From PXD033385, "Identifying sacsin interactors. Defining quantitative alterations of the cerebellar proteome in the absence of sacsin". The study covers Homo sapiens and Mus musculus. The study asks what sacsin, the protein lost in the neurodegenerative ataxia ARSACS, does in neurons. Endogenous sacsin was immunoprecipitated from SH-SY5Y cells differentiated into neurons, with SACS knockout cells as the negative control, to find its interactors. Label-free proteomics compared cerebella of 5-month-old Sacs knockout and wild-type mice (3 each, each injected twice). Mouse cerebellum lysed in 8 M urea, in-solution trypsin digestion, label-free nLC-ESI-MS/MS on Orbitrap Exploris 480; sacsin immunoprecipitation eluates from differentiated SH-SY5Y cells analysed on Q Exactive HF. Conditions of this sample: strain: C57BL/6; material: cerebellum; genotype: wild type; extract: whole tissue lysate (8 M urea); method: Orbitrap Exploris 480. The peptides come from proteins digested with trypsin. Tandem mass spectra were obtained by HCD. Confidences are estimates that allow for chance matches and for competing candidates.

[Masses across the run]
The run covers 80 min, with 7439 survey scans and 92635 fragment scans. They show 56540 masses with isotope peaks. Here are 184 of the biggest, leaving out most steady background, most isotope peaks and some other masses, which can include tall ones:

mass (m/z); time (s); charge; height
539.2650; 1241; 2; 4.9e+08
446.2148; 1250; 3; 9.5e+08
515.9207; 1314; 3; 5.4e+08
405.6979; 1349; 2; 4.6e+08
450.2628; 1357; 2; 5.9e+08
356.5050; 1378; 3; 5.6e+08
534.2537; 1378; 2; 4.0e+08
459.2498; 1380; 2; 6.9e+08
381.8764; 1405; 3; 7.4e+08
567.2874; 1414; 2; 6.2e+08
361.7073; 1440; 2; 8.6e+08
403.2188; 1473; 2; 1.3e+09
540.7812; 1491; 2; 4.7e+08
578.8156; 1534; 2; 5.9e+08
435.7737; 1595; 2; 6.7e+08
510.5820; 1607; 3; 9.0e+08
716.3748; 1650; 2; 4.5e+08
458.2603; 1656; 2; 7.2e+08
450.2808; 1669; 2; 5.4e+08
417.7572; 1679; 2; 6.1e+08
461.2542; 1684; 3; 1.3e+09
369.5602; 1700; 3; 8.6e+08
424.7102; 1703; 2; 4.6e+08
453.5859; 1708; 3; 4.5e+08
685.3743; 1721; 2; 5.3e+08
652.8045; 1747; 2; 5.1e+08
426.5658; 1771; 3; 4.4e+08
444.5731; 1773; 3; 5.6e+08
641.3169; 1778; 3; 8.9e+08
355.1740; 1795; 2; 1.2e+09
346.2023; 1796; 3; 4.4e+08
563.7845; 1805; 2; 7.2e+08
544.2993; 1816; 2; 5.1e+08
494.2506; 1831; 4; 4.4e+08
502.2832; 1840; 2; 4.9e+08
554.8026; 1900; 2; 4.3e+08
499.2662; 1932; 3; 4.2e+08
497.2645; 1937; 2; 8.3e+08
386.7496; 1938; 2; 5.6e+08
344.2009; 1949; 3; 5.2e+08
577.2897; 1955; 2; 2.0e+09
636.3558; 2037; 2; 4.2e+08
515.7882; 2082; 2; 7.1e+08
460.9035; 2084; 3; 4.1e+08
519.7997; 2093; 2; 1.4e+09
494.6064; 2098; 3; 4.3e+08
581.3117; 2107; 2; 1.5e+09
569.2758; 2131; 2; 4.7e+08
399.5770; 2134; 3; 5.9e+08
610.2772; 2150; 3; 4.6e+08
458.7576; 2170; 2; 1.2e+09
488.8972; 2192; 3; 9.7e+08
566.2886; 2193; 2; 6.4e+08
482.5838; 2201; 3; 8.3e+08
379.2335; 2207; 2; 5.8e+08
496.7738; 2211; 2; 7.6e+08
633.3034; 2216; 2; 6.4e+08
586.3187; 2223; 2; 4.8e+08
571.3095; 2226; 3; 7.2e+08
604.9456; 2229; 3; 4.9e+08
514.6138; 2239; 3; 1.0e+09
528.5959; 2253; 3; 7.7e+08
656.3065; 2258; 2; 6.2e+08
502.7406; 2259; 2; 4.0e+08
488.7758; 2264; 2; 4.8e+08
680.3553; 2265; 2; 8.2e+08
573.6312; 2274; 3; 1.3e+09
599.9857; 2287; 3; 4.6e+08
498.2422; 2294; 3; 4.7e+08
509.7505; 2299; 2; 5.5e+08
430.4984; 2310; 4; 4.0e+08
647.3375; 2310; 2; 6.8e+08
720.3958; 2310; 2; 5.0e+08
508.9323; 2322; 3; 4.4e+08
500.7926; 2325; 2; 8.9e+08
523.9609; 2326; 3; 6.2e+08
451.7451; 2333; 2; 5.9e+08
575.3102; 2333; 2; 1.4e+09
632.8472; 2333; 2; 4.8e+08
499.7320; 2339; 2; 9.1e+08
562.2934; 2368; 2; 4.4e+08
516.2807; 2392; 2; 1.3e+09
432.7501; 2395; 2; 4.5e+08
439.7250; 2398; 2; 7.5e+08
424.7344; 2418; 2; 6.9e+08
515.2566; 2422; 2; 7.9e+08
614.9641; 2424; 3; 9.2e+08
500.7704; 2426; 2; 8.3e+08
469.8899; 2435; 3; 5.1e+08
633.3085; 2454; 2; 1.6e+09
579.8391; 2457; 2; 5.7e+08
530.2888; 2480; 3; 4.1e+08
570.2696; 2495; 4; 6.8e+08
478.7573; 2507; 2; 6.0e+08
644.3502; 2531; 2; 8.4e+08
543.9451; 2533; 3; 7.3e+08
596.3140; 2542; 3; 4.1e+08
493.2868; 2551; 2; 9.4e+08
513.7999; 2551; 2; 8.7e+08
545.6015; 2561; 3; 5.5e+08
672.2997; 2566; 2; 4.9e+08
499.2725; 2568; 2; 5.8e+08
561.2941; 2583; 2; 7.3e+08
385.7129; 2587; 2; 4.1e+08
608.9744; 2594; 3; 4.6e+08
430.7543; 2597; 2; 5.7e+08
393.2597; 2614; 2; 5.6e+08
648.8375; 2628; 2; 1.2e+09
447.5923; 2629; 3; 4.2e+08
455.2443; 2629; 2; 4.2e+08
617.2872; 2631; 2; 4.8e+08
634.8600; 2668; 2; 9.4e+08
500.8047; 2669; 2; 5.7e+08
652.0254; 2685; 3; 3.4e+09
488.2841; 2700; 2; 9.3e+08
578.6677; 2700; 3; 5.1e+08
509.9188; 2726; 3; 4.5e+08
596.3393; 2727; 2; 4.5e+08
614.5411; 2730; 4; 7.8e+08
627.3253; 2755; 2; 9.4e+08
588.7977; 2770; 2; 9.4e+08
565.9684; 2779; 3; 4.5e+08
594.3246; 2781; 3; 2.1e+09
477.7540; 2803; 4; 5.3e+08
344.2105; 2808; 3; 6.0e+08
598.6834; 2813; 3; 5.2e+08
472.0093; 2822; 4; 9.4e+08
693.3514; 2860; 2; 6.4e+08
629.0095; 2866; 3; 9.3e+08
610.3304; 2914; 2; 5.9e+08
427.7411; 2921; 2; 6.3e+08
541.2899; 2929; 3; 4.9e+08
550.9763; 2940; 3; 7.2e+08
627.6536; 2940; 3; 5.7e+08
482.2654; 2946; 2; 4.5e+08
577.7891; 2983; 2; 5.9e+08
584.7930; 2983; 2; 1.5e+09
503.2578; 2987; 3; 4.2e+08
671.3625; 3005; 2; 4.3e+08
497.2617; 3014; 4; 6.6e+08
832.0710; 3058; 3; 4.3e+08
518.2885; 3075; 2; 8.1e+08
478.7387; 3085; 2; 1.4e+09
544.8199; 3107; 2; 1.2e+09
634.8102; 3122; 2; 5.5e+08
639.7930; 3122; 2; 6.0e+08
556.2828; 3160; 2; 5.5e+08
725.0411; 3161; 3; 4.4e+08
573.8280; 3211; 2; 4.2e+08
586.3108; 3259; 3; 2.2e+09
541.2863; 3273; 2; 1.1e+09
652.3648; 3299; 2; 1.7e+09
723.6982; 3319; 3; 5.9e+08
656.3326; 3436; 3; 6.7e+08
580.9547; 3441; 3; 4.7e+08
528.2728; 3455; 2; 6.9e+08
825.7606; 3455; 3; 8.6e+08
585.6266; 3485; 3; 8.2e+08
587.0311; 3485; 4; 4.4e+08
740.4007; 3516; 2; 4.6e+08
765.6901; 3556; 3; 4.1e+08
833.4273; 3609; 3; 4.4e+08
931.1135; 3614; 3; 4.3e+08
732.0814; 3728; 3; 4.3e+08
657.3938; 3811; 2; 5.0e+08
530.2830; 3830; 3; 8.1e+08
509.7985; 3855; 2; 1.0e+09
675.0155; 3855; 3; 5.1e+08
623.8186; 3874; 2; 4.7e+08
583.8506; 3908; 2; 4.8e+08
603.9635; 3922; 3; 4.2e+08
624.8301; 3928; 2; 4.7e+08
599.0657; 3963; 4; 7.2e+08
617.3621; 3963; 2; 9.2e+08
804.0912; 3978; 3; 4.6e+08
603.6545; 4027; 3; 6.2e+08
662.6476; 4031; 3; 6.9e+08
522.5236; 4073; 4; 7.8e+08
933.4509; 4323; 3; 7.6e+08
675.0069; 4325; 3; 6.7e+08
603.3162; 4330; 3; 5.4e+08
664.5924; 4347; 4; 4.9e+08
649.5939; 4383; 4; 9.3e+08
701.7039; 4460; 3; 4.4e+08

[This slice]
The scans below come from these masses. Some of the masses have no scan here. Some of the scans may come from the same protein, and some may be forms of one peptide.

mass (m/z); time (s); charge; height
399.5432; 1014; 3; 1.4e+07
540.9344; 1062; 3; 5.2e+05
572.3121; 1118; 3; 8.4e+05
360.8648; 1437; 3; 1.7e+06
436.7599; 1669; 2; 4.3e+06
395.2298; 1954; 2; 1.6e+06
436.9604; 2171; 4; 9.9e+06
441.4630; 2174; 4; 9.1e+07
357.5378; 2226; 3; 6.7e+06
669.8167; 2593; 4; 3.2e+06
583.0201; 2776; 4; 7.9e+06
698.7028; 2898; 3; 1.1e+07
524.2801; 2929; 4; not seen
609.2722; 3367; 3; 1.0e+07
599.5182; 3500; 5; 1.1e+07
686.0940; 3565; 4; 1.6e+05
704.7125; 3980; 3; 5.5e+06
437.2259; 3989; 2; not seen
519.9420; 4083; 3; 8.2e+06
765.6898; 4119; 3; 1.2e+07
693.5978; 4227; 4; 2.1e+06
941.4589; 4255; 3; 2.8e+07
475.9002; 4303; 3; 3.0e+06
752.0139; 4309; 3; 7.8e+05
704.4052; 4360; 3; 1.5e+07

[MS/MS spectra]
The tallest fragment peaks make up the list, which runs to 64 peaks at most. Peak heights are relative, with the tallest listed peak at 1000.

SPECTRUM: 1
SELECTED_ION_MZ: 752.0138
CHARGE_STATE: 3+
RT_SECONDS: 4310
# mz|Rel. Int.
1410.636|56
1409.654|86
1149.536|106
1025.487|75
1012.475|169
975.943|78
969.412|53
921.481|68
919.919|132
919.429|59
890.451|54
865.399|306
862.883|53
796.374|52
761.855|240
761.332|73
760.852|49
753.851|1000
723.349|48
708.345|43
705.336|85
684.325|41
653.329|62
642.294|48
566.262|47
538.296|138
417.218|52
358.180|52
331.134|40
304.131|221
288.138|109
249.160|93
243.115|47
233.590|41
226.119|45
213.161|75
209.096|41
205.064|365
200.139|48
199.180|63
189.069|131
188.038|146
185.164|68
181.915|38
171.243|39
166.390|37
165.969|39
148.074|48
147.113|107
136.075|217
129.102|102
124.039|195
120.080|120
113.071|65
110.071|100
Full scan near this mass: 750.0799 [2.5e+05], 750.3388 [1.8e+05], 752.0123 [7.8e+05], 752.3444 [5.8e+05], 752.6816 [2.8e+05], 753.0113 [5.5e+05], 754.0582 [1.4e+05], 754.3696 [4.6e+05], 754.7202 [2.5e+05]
Ions assigned: 538.296: y4, 653.329: y5 +D, 865.399: y7 +PD, 1012.475: y8 +F, 1149.536: y9 +H, 1409.654: y11 +PY, 705.336: y11(2+), 753.851: y12(2+) +P, 862.883: y14(2+) +CD, 919.429: y15(2+) +L, 975.943: y16(2+) +L, 1025.487: y17(2+) +V, 205.064: b2 +GM[+15.9949], 304.131: b3 +V, 417.218: b4 +L, 566.262: y9-H2O(2+), 185.164: VL-CO internal, 213.161: VL internal, 110.071: immonium H, 120.080: immonium F, 136.075: immonium Y
Potential peptides: {"GM[+15.9949]VLLCDPPYHFPDDLSYR": "99%"}

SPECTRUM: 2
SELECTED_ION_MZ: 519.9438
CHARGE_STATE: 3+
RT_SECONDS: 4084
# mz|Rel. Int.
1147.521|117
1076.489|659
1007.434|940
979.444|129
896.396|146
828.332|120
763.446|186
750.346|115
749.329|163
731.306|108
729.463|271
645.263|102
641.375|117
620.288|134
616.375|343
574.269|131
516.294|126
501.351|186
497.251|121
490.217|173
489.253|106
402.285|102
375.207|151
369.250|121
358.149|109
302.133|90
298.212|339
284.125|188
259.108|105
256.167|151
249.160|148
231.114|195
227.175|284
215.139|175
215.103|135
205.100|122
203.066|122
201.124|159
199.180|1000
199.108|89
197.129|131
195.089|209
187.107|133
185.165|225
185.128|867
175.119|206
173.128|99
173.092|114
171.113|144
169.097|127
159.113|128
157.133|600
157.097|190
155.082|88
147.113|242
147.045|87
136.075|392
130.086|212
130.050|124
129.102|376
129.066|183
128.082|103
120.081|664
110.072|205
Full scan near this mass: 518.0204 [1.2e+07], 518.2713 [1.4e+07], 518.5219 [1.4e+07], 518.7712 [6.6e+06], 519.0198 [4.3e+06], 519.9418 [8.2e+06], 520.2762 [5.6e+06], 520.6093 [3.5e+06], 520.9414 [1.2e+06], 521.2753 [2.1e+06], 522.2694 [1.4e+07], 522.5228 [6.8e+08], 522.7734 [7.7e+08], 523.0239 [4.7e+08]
Ions assigned: 147.113: y1 +K, 375.207: y3 +PM, 489.253: y4 +N, 620.288: y5 +M, 749.329: y6 +E, 896.396: y7 +F, 979.444: y8 +T[-18.0106], 490.217: y8(2+), 1076.489: y9 +P, 1147.521: y10 +A, 574.269: y10(2+), 227.175: b2 +IL, 298.212: b3 +A, 129.102: y1-H2O, 130.086: y1-NH3, 302.133: y5-NH3(2+), 199.180: a2, 256.167: ALA internal, 369.250: LALA internal, 120.081: immonium F
Potential peptides: {"ILALAPT[-18.0106]FEMNPMK": "90%"}

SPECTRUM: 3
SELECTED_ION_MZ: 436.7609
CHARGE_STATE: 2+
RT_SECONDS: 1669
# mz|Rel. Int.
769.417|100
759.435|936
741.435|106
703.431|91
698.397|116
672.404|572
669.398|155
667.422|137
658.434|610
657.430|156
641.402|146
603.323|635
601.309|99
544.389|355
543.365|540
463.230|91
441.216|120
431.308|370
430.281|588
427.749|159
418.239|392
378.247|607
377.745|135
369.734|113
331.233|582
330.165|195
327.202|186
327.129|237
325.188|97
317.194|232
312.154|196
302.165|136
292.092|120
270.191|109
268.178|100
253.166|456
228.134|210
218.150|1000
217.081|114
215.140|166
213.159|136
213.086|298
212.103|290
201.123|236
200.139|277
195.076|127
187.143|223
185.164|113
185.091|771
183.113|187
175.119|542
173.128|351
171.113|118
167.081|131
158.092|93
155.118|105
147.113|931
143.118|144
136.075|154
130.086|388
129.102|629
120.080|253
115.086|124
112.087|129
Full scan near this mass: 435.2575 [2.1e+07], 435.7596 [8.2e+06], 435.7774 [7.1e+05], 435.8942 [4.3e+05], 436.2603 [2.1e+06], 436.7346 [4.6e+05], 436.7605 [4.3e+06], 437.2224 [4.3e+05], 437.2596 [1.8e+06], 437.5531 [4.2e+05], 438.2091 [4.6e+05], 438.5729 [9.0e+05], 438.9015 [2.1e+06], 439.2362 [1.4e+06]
Ions assigned: 175.119: y1 +R, 317.194: y3 +AA, 430.281: y4 +I, 543.365: y5 +I, 672.404: y6 +E, 759.435: y7 +S, 201.123: b2 +LS, 330.165: b3 +E, 158.092: y1-NH3, 183.113: b2-H2O, 312.154: b3-H2O, 173.128: a2, 112.087: immonium R-NH3
Potential peptides: {"LSEIIAAR": "90%"}

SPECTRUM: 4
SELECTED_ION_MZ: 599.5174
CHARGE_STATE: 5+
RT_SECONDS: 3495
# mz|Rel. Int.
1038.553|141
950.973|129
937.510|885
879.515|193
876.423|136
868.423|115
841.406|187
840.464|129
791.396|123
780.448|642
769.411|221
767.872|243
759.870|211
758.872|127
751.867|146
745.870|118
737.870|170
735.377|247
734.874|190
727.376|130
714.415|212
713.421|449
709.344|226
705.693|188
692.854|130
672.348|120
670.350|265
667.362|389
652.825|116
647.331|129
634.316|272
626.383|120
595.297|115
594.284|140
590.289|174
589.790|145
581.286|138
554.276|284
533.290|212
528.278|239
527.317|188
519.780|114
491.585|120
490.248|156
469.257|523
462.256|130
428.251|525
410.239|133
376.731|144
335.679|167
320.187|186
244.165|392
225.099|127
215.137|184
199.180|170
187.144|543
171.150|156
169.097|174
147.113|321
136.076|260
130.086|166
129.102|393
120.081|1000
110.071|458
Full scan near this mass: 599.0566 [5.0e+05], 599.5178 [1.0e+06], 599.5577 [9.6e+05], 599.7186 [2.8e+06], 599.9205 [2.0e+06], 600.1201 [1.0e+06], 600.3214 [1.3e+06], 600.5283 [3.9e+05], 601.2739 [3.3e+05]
Ions assigned: 147.113: y1 +K, 462.256: y4 +SLD, 533.290: y5 +A, 670.350: y6 +H, 335.679: y6(2+), 769.411: y7 +V, 840.464: y8 +A, 937.510: y9 +P, 469.257: y9(2+), 1038.553: y10 +T, 519.780: y10(2+), 734.874: y14(2+), 490.248: y14(3+), 950.973: y18(2+), 634.316: y18(3+), 705.693: y20(3+) +TL, 554.276: b5, 667.362: b6 +L, 780.448: b7 +L, 879.515: b8 +V, 129.102: y1-H2O, 130.086: y1-NH3, 199.180: a2, 169.097: PA internal, 187.144: TL-CO internal, 215.137: TL internal, 225.099: SH internal, 110.071: immonium H, 120.081: immonium F, 735.377: y14(2+) iso1
Potential peptides: {"LLSHCLLVTLASHHPADFTPAVHASLDK": "99%"}

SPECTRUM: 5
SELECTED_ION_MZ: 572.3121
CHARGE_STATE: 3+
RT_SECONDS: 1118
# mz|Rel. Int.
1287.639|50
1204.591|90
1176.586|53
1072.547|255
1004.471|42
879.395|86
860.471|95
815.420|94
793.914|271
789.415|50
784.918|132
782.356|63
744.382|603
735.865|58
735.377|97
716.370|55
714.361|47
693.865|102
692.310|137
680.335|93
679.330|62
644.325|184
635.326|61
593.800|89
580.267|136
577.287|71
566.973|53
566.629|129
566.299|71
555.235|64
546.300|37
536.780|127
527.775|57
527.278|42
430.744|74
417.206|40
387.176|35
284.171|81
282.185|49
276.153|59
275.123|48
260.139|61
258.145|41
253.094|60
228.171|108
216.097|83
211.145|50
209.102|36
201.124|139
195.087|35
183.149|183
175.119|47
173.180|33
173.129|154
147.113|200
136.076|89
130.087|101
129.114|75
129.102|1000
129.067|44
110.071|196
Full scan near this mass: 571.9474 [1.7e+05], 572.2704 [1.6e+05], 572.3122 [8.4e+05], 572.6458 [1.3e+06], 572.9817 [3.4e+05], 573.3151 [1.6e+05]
Ions assigned: 147.113: y1 +K, 284.171: y2 +H, 546.300: y4 +YV, 860.471: y7 +TGR, 430.744: y7(2+), 1072.547: y9 +PD, 536.780: y9(2+), 593.800: y10(2+) +N, 1287.639: y11 +T, 644.325: y11(2+), 693.865: y12(2+) +V, 744.382: y13(2+) +T, 793.914: y14(2+) +V, 228.171: b2 +KV, 784.918: b14(2+), 129.102: y1-H2O, 130.087: y1-NH3, 527.775: y9-H2O(2+), 635.326: y11-H2O(2+), 735.377: y13-H2O(2+), 735.865: y13-NH3(2+), 211.145: b2-NH3, 566.629: precursor-NH3(3+), 173.129: VT-CO internal, 201.124: VT internal, 216.097: TN internal, 110.071: immonium H, 129.114: immonium R, 136.076: immonium Y
Potential peptides: {"KVTVTNPDTGRYVHK": "99%"}

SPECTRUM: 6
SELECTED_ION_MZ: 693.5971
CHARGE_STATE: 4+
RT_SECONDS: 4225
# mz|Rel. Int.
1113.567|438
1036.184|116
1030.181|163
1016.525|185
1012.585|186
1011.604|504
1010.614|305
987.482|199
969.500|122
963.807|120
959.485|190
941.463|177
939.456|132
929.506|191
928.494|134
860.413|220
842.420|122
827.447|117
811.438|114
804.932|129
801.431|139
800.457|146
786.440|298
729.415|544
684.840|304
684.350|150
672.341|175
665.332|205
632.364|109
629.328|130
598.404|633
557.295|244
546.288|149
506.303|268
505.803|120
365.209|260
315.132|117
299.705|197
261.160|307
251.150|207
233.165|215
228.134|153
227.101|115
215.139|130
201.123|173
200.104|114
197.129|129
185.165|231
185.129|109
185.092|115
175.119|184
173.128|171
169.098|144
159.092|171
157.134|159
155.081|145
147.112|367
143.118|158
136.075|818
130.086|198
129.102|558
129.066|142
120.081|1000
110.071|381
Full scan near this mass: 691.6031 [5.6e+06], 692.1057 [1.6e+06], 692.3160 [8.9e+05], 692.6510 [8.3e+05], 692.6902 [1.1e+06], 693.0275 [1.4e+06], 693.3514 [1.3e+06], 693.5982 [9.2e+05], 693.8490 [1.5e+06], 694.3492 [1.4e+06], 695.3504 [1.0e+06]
Ions assigned: 147.112: y1 +K, 632.364: y6, 729.415: y7 +P, 365.209: y7(2+), 800.457: y8 +A, 929.506: y9 +E, 1016.525: y10 +S, 1113.567: y11 +P, 557.295: y11(2+), 860.413: b9, 959.485: b10 +V, 129.102: y1-H2O, 130.086: y1-NH3, 842.420: b9-H2O, 941.463: b10-H2O, 315.132: AQD internal, 136.075: immonium Y
Potential peptides: {"GDGPYSLVAVINSAQDAPSEAPTEVGVK": "90%"}

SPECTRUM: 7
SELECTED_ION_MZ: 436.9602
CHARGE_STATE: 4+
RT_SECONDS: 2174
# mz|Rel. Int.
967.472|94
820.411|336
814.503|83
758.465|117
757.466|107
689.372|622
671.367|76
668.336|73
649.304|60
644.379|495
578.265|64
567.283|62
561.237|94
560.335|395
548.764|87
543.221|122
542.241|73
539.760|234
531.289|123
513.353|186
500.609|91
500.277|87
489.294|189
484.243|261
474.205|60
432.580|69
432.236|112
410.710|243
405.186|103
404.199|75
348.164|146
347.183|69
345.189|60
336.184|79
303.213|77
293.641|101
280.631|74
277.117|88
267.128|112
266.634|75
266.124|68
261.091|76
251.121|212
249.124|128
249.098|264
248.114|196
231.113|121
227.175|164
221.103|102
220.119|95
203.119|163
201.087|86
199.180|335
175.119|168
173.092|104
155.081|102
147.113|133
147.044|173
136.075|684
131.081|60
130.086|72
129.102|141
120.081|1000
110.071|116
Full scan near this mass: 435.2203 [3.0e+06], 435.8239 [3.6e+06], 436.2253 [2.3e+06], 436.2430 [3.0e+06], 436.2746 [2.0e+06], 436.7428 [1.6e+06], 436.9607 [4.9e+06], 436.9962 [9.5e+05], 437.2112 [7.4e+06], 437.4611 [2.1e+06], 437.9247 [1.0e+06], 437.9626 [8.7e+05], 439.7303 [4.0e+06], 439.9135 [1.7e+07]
Ions assigned: 147.113: y1 +K, 303.213: y2 +R, 489.294: y3 +W, 689.372: y5 +EA, 345.189: y5(2+), 820.411: y6 +M, 410.710: y6(2+), 967.472: y7 +F, 484.243: y7(2+), 548.764: y8(2+) +E, 266.124: b2 +QH, 578.265: b6, 649.304: b7 +A, 129.102: y1-H2O, 130.086: y1-NH3, 671.367: y5-H2O, 336.184: y5-H2O(2+), 539.760: y8-H2O(2+), 248.114: b2-H2O, 249.098: b2-NH3, 347.183: b3-H2O, 348.164: b3-NH3, 404.199: b4-H2O, 405.186: b4-NH3, 474.205: b5-NH3, 561.237: b6-NH3, 280.631: b6-H2O(2+), 173.092: AE-CO internal, 201.087: AE internal, 249.124: EF-CO internal, 261.091: ME internal, 277.117: EF internal, 110.071: immonium H, 120.081: immonium F
Potential peptides: {"QHVGS[-18.0106]SAEFMEAWRK": "70%", "QHVGSS[-18.0106]AEFMEAWRK": "15%", "QHVGSSAE[-18.0106]FMEAWRK": "5%"}

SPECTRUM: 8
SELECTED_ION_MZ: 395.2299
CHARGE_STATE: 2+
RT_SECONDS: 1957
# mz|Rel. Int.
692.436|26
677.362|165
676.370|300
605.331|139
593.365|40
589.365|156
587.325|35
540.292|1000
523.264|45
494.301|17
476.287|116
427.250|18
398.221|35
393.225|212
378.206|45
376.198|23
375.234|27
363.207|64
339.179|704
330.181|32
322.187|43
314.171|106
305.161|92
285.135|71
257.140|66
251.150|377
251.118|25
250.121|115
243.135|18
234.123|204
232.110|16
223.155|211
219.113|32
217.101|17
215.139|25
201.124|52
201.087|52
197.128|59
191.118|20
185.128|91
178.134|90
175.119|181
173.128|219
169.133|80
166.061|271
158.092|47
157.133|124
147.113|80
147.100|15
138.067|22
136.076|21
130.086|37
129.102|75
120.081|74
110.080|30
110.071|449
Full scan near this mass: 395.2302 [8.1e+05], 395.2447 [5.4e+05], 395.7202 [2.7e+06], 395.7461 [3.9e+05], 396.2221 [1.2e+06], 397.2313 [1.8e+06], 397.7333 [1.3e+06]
Ions assigned: 147.113: y1 +K, 250.121: y2 +C, 363.207: y3 +L, 476.287: y4 +L, 605.331: y5 +E, 676.370: y6 +A, 185.128: b2 +IA, 314.171: b3 +E, 427.250: b4 +L, 129.102: y1-H2O, 130.086: y1-NH3, 232.110: y2-H2O, 587.325: y5-H2O, 157.133: a2
Potential peptides: {"IAELLCK": "95%"}

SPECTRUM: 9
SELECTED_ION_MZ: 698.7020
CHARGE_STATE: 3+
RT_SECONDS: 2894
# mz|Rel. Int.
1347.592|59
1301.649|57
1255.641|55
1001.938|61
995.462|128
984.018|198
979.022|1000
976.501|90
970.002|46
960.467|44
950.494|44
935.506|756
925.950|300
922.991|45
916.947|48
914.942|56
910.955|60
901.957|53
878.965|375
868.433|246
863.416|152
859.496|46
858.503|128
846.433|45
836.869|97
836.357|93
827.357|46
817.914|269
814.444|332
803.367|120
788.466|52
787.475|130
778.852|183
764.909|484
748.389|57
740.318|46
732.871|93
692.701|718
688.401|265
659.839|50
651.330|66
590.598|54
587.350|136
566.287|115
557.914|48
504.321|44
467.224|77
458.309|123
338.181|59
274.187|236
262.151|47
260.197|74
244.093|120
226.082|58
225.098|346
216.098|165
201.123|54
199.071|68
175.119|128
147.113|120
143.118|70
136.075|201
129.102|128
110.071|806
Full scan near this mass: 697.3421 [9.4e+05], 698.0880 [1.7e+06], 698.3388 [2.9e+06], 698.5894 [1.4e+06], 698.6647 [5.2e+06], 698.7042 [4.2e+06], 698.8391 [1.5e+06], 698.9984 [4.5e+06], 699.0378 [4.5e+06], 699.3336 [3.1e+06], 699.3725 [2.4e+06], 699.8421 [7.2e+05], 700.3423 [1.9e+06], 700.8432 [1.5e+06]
Ions assigned: 175.119: y1 +R, 274.187: y2 +V, 950.494: y8, 659.839: y11(2+) +PRD, 764.909: y13(2+) +PI, 814.444: y14(2+) +V, 878.965: y15(2+) +E, 935.506: y16(2+) +I, 979.022: y17(2+) +S, 225.098: b2 +HS, 338.181: b3 +I, 467.224: b4 +E, 566.287: b5 +V, 846.433: b15(2+), 910.955: b16(2+) +E, 1301.649: y11-NH3, 651.330: y11-NH3(2+), 901.957: b16-H2O(2+), 692.701: precursor-H2O(3+), 201.123: SI internal, 110.071: immonium H, 136.075: immonium Y
Potential peptides: {"HSIEVPIPRDGEYVVEVR": "99%"}
Likely co-fragmented peptide: NEDTPNRQYLDEDMLLK (3+, m/z 698.66): 147.113: y1, 244.093: b2, 260.197: y2, 504.321: y4, 748.389: y6, 863.416: y7, 976.501: y8

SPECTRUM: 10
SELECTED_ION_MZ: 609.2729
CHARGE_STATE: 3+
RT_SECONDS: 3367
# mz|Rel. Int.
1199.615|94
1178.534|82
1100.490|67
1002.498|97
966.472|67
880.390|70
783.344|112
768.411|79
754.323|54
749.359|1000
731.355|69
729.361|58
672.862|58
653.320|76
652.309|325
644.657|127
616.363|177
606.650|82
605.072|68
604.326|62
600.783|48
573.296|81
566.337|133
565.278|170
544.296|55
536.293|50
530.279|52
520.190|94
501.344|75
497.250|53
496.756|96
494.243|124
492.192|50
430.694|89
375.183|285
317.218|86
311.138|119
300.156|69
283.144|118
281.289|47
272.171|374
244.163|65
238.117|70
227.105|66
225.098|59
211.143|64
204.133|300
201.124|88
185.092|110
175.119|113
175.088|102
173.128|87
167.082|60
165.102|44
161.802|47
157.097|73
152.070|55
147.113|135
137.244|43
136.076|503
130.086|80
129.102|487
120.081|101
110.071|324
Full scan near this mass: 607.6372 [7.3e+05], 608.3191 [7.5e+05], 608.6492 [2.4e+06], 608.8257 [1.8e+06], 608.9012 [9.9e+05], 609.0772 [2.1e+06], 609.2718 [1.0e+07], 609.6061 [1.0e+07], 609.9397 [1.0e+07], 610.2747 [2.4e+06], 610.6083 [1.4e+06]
Ions assigned: 175.119: y1 +R, 494.243: y4 +SMT, 565.278: y5 +A, 283.144: y5(2+), 652.309: y6 +S, 749.359: y7 +P, 375.183: y7(2+), 880.390: y8 +M, 1100.490: y10 +GY, 311.138: b2 +YF, 783.344: b7, 731.355: y7-H2O, 120.081: immonium F, 136.076: immonium Y
Potential peptides: {"YFVQGMGYMPSASMTR": "99%"}

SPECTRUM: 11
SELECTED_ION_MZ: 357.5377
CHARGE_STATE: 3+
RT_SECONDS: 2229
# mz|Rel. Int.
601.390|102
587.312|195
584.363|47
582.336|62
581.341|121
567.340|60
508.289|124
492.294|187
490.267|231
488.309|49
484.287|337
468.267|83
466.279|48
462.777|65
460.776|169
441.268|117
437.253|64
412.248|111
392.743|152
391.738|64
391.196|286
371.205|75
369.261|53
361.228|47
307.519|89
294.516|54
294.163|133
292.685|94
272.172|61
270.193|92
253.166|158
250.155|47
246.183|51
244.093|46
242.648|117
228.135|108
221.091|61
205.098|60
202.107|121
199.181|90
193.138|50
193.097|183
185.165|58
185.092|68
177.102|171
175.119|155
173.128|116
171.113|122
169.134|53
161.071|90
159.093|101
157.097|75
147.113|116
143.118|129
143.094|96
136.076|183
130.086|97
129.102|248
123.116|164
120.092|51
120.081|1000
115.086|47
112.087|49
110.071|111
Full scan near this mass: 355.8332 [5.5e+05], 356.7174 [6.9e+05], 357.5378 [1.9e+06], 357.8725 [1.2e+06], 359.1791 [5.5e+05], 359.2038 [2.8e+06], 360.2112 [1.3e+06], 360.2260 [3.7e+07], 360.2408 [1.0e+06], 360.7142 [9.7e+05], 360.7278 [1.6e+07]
Ions assigned: 147.113: y1 +K, 391.196: y3 +N[-17.0265]F, 490.267: y4 +V, 294.163: y5(2+) +P, 270.193: b2 +LR, 369.261: b3 +V, 484.287: b4 +D, 242.648: b4(2+), 581.341: b5 +P, 129.102: y1-H2O, 130.086: y1-NH3, 253.166: b2-NH3, 466.279: b4-H2O, 371.205: RVD internal, 112.087: immonium R-NH3, 120.081: immonium F
Potential peptides: {"LRVDPVN[-17.0265]FK": "70%", "none of these": "30%"}

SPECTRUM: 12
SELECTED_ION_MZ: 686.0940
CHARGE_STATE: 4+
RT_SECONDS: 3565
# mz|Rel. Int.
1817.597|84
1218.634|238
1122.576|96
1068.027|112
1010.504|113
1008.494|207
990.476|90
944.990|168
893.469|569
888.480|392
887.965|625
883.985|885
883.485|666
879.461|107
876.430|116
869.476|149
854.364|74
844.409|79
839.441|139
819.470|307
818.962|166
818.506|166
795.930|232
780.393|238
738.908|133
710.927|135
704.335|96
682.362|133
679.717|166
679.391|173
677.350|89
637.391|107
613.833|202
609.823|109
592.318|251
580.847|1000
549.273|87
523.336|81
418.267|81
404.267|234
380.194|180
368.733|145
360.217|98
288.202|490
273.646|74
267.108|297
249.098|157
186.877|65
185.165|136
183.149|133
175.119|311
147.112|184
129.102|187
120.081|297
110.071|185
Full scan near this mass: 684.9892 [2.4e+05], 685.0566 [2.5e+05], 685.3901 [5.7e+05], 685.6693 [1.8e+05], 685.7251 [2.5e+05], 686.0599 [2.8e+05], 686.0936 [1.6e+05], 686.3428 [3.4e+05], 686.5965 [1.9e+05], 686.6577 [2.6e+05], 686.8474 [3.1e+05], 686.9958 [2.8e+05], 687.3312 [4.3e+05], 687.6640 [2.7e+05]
Ions assigned: 175.119: y1 +R, 613.833: y10(2+), 682.362: y11(2+) +H, 738.908: y12(2+) +L, 795.930: y13(2+) +N, 839.441: y14(2+) +S, 887.965: y15(2+) +P, 592.318: y15(3+), 1010.504: y17(2+) +MN, 1068.027: y18(2+) +D, 267.108: b2 +Q[+0.9840]H, 380.194: b3 +I, 944.990: b16(2+), 677.350: y5-H2O, 879.461: y15-NH3(2+), 249.098: b2-H2O, 704.335: b6-H2O, 110.071: immonium H, 120.081: immonium F
Potential peptides: {"Q[+0.9840]HILNDMNPSNLHLFISAYNSRR": "95%"}

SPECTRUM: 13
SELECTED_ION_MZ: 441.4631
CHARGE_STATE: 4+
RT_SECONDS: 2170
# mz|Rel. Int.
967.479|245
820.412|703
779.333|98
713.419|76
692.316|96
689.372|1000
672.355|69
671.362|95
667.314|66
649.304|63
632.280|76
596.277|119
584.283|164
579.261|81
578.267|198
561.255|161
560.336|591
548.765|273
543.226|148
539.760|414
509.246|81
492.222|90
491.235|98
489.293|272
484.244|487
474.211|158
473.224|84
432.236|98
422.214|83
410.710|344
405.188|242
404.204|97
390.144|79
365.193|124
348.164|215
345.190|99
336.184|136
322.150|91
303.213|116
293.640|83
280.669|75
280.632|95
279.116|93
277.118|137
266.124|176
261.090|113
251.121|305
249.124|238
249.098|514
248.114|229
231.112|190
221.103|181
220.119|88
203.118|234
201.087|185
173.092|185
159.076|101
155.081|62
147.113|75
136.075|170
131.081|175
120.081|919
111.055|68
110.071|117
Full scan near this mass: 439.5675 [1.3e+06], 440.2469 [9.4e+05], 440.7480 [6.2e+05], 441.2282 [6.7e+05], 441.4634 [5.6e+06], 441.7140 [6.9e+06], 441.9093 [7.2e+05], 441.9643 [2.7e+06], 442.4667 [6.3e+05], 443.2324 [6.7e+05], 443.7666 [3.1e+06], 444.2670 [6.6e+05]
Ions assigned: 147.113: y1 +K, 303.213: y2 +R, 489.293: y3 +W, 280.669: y4(2+) +A, 689.372: y5 +E, 345.190: y5(2+), 820.412: y6 +M, 410.710: y6(2+), 967.479: y7 +F, 484.244: y7(2+), 548.765: y8(2+) +E, 584.283: y9(2+) +A, 266.124: b2 +QH, 365.193: b3 +V, 422.214: b4 +G, 509.246: b5 +S, 596.277: b6 +S, 667.314: b7 +A, 671.362: y5-H2O, 336.184: y5-H2O(2+), 539.760: y8-H2O(2+), 248.114: b2-H2O, 249.098: b2-NH3, 348.164: b3-NH3, 404.204: b4-H2O, 405.188: b4-NH3, 491.235: b5-H2O, 492.222: b5-NH3, 578.267: b6-H2O, 649.304: b7-H2O, 779.333: b8-NH3, 131.081: SA-CO internal, 159.076: SA internal, 173.092: AE-CO internal, 201.087: AE internal, 249.124: EF-CO internal, 251.121: FM-CO internal, 261.090: ME internal, 277.118: EF internal, 279.116: FM internal, 110.071: immonium H, 120.081: immonium F
Potential peptides: {"QHVGSSAEFMEAWRK": "99%"}

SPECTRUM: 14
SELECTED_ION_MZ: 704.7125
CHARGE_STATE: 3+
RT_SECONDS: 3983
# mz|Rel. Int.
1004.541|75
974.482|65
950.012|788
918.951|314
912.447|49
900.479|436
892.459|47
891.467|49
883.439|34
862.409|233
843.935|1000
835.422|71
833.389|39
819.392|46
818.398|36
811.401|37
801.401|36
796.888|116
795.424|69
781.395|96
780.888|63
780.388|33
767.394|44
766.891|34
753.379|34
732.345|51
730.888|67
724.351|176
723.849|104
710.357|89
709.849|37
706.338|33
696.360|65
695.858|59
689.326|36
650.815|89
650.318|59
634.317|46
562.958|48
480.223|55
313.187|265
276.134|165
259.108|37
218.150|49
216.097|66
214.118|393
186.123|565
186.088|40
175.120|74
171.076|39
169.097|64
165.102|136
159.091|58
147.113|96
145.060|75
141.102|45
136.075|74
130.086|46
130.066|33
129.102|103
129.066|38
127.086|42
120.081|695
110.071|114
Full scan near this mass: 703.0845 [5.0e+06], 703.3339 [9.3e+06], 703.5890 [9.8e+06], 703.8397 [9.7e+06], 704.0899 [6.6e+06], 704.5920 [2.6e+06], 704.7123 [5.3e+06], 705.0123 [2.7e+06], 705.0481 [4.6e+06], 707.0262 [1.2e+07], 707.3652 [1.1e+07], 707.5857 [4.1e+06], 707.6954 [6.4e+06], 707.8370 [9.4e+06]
Ions assigned: 175.120: y1 +R, 634.317: y6, 730.888: y13(2+), 843.935: y15(2+) +PE, 900.479: y16(2+) +L, 950.012: y17(2+) +V, 214.118: b2 +NV, 313.187: b3 +V, 835.422: y15-NH3(2+), 891.467: y16-H2O(2+), 186.123: a2, 145.060: SG internal
Potential peptides: {"NVVLPELIELSRDESGSVR": "90%"}

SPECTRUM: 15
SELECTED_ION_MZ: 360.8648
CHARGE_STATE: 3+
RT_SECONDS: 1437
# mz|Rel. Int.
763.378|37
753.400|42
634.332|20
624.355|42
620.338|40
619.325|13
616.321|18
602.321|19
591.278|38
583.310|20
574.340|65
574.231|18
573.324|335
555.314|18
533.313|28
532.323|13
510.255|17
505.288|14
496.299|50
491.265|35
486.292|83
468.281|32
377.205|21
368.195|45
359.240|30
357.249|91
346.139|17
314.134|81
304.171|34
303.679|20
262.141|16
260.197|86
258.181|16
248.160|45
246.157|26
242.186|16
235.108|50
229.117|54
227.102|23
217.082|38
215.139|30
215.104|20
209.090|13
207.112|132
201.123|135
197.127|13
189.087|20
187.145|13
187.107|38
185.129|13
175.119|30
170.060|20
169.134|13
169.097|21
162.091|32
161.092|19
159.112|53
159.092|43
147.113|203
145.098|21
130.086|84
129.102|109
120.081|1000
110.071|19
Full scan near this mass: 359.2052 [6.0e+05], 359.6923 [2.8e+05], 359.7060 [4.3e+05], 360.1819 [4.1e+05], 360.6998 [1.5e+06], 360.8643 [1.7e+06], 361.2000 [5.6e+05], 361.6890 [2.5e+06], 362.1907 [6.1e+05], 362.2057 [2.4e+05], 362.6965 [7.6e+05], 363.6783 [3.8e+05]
Ions assigned: 175.119: y1 +R, 246.157: y2 +A, 359.240: y3 +L, 496.299: y4 +H, 624.355: y5 +Q, 753.400: y6 +E, 377.205: y6(2+), 491.265: y8(2+) +DL, 215.104: b2 +VD, 304.171: y5-NH3(2+), 368.195: y6-H2O(2+), 187.107: a2, 110.071: immonium H
Potential peptides: {"VDLEQHLAR": "90%"}

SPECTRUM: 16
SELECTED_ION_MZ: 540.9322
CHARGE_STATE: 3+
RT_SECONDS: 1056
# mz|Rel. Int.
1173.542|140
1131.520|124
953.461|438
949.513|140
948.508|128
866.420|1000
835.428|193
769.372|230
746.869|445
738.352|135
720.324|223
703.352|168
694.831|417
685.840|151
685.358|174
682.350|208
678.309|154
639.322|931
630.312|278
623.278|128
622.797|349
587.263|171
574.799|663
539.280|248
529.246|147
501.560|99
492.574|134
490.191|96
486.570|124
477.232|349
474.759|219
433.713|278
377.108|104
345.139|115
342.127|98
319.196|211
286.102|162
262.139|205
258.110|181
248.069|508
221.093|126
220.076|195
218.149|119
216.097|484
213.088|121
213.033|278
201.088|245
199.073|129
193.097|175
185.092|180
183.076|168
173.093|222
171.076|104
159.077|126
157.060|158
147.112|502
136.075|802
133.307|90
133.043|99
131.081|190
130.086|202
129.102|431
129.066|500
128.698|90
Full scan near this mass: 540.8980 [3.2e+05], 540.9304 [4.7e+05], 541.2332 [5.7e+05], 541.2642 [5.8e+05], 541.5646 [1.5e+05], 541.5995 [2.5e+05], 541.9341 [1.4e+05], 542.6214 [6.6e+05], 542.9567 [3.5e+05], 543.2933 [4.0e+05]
Ions assigned: 147.112: y1 +K, 218.149: y2 +A, 319.196: y3 +T, 835.428: y8, 948.508: y9 +L, 474.759: y9(2+), 539.280: y10(2+) +E, 574.799: y11(2+) +A, 639.322: y12(2+) +E, 703.352: y13(2+) +Q, 746.869: y14(2+) +S, 129.066: b2 +GA, 216.097: b3 +S, 129.102: y1-H2O, 130.086: y1-NH3, 630.312: y6-NH3, 694.831: y13-NH3(2+), 738.352: y14-NH3(2+), 345.139: SQE internal, 949.513: y9 iso1
Potential peptides: {"GASQEAELTSRGDTAK": "99%"}
Likely co-fragmented peptide: SC[+57.0215]EAGYSPSYKEDK (3+, m/z 540.90): 248.069: b2, 262.139: y2, 769.372: y6, 866.420: y7, 953.461: y8, 1173.542: y10

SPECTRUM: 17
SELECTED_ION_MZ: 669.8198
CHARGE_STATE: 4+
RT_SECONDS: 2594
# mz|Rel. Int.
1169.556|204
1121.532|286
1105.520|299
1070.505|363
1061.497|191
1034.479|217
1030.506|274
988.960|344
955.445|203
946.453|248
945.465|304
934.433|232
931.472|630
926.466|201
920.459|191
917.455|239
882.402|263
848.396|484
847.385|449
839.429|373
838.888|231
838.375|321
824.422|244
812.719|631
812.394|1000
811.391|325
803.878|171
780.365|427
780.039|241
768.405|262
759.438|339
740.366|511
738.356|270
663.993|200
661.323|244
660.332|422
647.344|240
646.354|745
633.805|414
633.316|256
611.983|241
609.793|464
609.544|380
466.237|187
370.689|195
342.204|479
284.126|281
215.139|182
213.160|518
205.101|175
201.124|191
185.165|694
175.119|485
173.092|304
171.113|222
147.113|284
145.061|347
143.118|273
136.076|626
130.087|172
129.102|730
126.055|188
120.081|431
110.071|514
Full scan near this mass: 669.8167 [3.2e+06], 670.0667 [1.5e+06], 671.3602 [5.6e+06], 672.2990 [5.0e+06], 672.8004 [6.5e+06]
Ions assigned: 175.119: y1 +R, 740.366: y6, 370.689: y6(2+), 839.429: y7 +V, 926.466: y8 +S, 661.323: y11(2+) +TYM, 945.465: y16(2+), 988.960: y17(2+) +S, 1070.505: y18(2+) +Y, 1169.556: y20(2+) +PT, 780.039: y20(3+), 812.394: y21(3+) +P, 609.544: y21(4+), 633.805: y22(4+) +P, 145.061: b2 +GS, 1061.497: y18-H2O(2+), 110.071: immonium H, 136.076: immonium Y, 609.793: y21(4+) iso1
Potential peptides: {"GSPPPTYSPSMRPTYMSVADEHLR": "90%"}

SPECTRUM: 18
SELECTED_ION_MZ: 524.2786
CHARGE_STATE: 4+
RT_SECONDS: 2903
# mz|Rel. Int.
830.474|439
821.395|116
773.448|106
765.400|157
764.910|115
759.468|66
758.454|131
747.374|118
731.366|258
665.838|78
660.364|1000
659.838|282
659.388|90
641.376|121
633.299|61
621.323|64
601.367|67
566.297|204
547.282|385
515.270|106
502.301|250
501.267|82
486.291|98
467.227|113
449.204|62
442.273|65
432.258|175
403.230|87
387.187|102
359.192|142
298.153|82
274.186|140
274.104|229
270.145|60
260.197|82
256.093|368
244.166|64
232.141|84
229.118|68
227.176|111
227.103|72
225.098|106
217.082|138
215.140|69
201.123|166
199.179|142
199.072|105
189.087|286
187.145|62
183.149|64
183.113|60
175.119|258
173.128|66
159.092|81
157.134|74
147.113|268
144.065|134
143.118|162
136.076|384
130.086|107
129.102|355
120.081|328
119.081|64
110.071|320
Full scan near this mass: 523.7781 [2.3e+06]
Same neutral mass as scan 9, at another charge and at about the same time. Shared peaks include scan 9's b2, b4, b5, y1, y2, y11(2+) and y13(2+).
Ions assigned: 175.119: y1 +R, 274.186: y2 +V, 403.230: y3 +E, 502.301: y4 +V, 601.367: y5 +V, 659.838: y11(2+), 764.910: y13(2+) +PI, 225.098: b2 +HS, 467.227: b4 +IE, 566.297: b5 +V, 665.838: b12(2+), 747.374: b13(2+) +Y, 449.204: GEYV internal, 110.071: immonium H, 136.076: immonium Y
Potential peptides: {"HSIEVPIPRDGEYVVEVR": "99%"}

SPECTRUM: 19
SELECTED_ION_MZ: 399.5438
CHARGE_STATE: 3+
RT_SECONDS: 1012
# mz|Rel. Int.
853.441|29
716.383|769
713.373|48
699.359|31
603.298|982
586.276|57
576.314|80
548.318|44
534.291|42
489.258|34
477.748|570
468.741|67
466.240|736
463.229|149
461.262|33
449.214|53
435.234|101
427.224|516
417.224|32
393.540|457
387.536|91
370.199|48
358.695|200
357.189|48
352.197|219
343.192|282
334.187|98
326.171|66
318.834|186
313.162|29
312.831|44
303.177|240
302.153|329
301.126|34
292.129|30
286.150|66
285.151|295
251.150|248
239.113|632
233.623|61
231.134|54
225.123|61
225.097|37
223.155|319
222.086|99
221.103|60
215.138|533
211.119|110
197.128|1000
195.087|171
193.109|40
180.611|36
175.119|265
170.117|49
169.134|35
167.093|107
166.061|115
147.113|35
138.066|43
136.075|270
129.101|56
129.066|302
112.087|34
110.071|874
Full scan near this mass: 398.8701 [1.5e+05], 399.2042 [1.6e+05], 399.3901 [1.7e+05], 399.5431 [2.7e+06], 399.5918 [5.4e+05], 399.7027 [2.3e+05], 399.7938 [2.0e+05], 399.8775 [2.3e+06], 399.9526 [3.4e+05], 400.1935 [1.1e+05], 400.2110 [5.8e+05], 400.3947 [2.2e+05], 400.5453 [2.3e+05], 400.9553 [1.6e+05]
Ions assigned: 175.119: y1 +R, 303.177: y2 +Q, 466.240: y3 +Y, 233.623: y3(2+), 603.298: y4 +H, 302.153: y4(2+), 716.383: y5 +I, 358.695: y5(2+), 853.441: y6 +H, 427.224: y6(2+), 285.151: y6(3+), 477.748: y7(2+) +T, 318.834: y7(3+), 534.291: y8(2+) +I, 286.150: y2-NH3, 449.214: y3-NH3, 586.276: y4-NH3, 699.359: y5-NH3, 468.741: y7-H2O(2+), 225.123: b2-H2O, 326.171: b3-H2O, 463.229: b4-H2O, 576.314: b5-H2O, 713.373: b6-H2O, 357.189: b6-H2O(2+), 215.138: a2, 393.540: precursor-H2O(3+), 211.119: TH-CO internal, 221.103: TH-H2O internal, 223.155: HI-CO internal, 239.113: TH internal, 251.150: HI internal, 292.129: YQ internal, 334.187: ITH-H2O internal, 352.197: ITH internal, 489.258: THIH internal, 110.071: immonium H, 112.087: immonium R-NH3, 136.075: immonium Y
Potential peptides: {"EITHIHYQR": "99%"}

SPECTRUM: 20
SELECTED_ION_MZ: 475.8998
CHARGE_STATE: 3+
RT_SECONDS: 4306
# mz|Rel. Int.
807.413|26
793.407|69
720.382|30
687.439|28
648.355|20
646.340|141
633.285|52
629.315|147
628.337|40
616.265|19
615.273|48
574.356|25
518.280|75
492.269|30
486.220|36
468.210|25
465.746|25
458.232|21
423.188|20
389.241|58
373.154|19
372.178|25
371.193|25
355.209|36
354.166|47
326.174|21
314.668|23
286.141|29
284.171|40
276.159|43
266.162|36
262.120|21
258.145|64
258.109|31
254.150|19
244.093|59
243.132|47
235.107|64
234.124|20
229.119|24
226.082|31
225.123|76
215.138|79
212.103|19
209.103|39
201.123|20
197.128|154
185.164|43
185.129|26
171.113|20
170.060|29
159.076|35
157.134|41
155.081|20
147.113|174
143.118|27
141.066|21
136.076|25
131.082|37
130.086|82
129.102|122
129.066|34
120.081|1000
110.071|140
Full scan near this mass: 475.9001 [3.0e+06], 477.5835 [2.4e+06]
Ions assigned: 147.113: y1 +K, 276.159: y2 +E, 389.241: y3 +L, 518.280: y4 +E, 646.340: y5 +Q, 793.407: y6 +F, 243.132: b2 +EL, 372.178: b3 +E, 486.220: b4 +N, 633.285: b5 +F, 129.102: y1-H2O, 130.086: y1-NH3, 258.145: y2-H2O, 628.337: y5-H2O, 629.315: y5-NH3, 314.668: y5-H2O(2+), 225.123: b2-H2O, 354.166: b3-H2O, 468.210: b4-H2O, 615.273: b5-H2O, 616.265: b5-NH3, 215.138: a2, 226.082: EN-H2O internal, 234.124: NF-CO internal, 244.093: EN internal, 258.109: QE internal, 262.120: NF internal, 371.193: QEL internal, 120.081: immonium F
Potential peptides: {"ELENFFQELEK": "99%"}

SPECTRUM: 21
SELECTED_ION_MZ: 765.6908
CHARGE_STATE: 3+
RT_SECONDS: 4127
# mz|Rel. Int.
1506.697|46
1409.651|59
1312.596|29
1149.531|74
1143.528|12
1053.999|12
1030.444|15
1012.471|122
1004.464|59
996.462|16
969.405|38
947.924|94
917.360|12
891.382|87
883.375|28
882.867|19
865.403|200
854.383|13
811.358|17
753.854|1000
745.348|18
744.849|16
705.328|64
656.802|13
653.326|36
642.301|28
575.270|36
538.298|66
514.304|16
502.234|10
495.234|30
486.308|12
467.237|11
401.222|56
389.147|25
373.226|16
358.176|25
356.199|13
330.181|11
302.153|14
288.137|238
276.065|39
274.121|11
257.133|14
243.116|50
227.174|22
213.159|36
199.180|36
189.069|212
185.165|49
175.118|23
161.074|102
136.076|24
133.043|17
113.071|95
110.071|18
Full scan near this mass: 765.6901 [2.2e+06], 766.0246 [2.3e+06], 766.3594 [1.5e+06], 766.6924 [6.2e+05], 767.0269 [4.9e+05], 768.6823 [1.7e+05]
Against scan 1, this peptide measures about 41.03 Da heavier. Shared peaks include scan 1's y4, y5, y7, y8, y9, y11, y11(2+) and y12(2+).
Ions assigned: 175.118: y1 +R, 538.298: y4 +LSY, 653.326: y5 +D, 865.403: y7 +PD, 1012.471: y8 +F, 1149.531: y9 +H, 575.270: y9(2+), 1312.596: y10 +Y, 656.802: y10(2+), 1409.651: y11 +P, 705.328: y11(2+), 1506.697: y12 +P, 753.854: y12(2+), 891.382: y14(2+) +C[+57.0215]D, 947.924: y15(2+) +L, 1004.464: y16(2+) +L, 1053.999: y17(2+) +V, 189.069: b2 +GM, 288.137: b3 +V, 401.222: b4 +L, 514.304: b5 +L, 642.301: b11(2+), 744.849: y12-H2O(2+), 745.348: y12-NH3(2+), 882.867: y14-NH3(2+), 161.074: a2, 373.226: a4, 486.308: a5, 185.165: VL-CO internal, 199.180: LL-CO internal, 213.159: VL internal, 227.174: LL internal, 274.121: LC[+57.0215] internal, 276.065: C[+57.0215]D internal, 358.176: PPY internal, 389.147: LC[+57.0215]D internal, 495.234: PPYH internal, 502.234: LLC[+57.0215]D internal, 110.071: immonium H, 133.043: immonium C(cam), 136.076: immonium Y, 883.375: y14-NH3(2+) iso1
Potential peptides: {"GMVLLC[+57.0215]DPPYHFPDDLSYR": "99%"}

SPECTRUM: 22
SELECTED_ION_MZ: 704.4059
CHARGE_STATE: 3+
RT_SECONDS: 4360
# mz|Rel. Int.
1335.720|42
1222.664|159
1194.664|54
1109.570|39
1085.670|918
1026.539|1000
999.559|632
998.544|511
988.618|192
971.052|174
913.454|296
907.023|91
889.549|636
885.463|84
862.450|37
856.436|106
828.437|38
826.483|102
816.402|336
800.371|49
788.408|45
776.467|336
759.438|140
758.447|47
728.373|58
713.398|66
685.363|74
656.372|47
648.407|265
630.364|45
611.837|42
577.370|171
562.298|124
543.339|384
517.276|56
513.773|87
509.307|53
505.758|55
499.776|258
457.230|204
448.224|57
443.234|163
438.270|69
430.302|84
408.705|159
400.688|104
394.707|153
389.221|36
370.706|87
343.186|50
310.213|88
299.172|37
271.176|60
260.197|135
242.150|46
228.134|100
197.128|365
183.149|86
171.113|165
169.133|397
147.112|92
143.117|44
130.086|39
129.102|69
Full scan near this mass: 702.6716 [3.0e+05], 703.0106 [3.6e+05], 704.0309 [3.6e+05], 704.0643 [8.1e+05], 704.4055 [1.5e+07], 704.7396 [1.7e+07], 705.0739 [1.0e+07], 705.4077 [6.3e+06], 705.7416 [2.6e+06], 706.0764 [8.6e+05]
Ions assigned: 147.112: y1 +K, 260.197: y2 +L, 430.302: y4 +GI, 577.370: y5 +F, 648.407: y6 +A, 776.467: y7 +Q, 889.549: y8 +I, 988.618: y9 +V, 1085.670: y10 +P, 543.339: y10(2+), 907.023: y16(2+), 971.052: y18(2+) +GA, 999.559: y19(2+) +G, 171.113: b2 +IG, 228.134: b3 +G, 299.172: b4 +A, 685.363: b7 +TER, 343.186: b7(2+), 816.402: b8 +M, 408.705: b8(2+), 913.454: b9 +P, 457.230: b9(2+), 1026.539: b10 +I, 513.773: b10(2+), 562.298: b11(2+) +P, 1222.664: b12 +V, 611.837: b12(2+), 129.102: y1-H2O, 130.086: y1-NH3, 759.438: y7-NH3, 448.224: b9-H2O(2+), 143.117: a2, 271.176: a4, 788.408: a8, 885.463: a9, 998.544: a10, 1194.664: a12, 169.133: PV-CO internal, 197.128: PV internal, 242.150: IQ internal, 310.213: IPV internal, 389.221: AFGI internal, 438.270: PVIQ internal, 509.307: PVIQA internal, 656.372: PVIQAF internal
Potential peptides: {"IGGATERMPIPVIQAFGILK": "99%"}

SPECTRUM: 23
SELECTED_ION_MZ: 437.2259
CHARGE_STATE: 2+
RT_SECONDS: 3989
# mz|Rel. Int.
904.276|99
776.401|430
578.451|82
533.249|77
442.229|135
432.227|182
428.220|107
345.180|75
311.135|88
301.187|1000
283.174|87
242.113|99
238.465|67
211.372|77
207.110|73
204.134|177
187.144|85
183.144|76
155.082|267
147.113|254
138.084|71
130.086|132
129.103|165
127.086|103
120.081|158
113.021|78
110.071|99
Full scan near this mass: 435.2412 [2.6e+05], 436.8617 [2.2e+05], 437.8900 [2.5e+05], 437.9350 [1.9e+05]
Ions assigned: 147.113: y1 +K, 204.134: y2 +G, 301.187: y3 +P, 432.227: y4 +M, 776.401: y8, 155.082: b2 +PG, 242.113: b3 +S, 442.229: b5 +SI, 129.103: y1-H2O, 130.086: y1-NH3, 311.135: b4-H2O, 127.086: a2, 428.220: precursor-H2O(2+), 345.180: GSSI internal
Potential peptides: {"PGSSIMPGK": "99%"}

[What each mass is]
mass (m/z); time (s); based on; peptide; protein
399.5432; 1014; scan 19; EITHIHYQR; Cntn1
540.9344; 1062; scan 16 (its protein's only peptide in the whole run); GASQEAELTSRGDTAK; Mpdz (rests on one peptide)
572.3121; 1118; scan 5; KVTVTNPDTGRYVHK; Cntn1
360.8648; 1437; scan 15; VDLEQHLAR; Ttyh2
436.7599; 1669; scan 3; LSEIIAAR; Ttyh2
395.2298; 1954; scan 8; IAELLCK; Ranbp2 (or a close relative)
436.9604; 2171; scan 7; QHVGS[-18.0106]SAEFMEAWRK (site uncertain); Calb2
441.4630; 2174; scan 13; QHVGSSAEFMEAWRK; Calb2
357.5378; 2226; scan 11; LRVDPVN[-17.0265]FK (uncertain); Hba (or a close relative), if the peptide is right
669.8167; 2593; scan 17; GSPPPTYSPSMRPTYMSVADEHLR; Ttyh2
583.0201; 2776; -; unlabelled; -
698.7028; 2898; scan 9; HSIEVPIPRDGEYVVEVR; Cntn1
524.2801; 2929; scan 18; HSIEVPIPRDGEYVVEVR; Cntn1
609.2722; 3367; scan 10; YFVQGMGYMPSASMTR; Ndrg1
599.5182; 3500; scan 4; LLSHCLLVTLASHHPADFTPAVHASLDK; Hba (or a close relative)
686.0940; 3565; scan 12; Q[+0.9840]HILNDMNPSNLHLFISAYNSRR; Ndrg1
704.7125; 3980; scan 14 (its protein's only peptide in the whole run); NVVLPELIELSRDESGSVR; Ppp4r4 (rests on one peptide)
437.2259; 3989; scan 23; PGSSIMPGK; Fh
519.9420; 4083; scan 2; ILALAPT[-18.0106]FEMNPMK; Cntn1
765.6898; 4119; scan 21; GMVLLC[+57.0215]DPPYHFPDDLSYR; Cntn1
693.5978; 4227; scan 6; GDGPYSLVAVINSAQDAPSEAPTEVGVK; Cntn1
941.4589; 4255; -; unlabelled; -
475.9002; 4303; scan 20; ELENFFQELEK; Calb2
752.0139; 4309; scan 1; GM[+15.9949]VLLCDPPYHFPDDLSYR; Cntn1
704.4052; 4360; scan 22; IGGATERMPIPVIQAFGILK; Fh

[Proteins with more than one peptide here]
- Scans 1, 2, 5, 6, 9, 18, 19 and 21: 6 peptides of Contactin-1 (Cntn1, P12960). These scans cover residues 153-171, 408-421, 552-560, 758-772, 793-820 and 962-979 of its 1020 residues.
- Scans 3, 15 and 17: 3 peptides of Protein tweety homolog 2 (Ttyh2, Q3TH73). These scans cover residues 148-164 and 503-526 of its 532 residues.
- Scans 7, 13 and 20: 2 peptides of Calretinin (Calb2, Q08331). These scans cover residues 40-50 and 104-118 of its 271 residues.
- Scans 10 and 12: 2 peptides of Protein NDRG1 (Ndrg1, Q62433). These scans cover residues 213-235 and 307-322 of its 394 residues.
- Scans 22 and 23: 2 peptides of Fumarate hydratase, mitochondrial (Fh, P97807). These scans cover residues 78-97 and 360-368 of its 507 residues.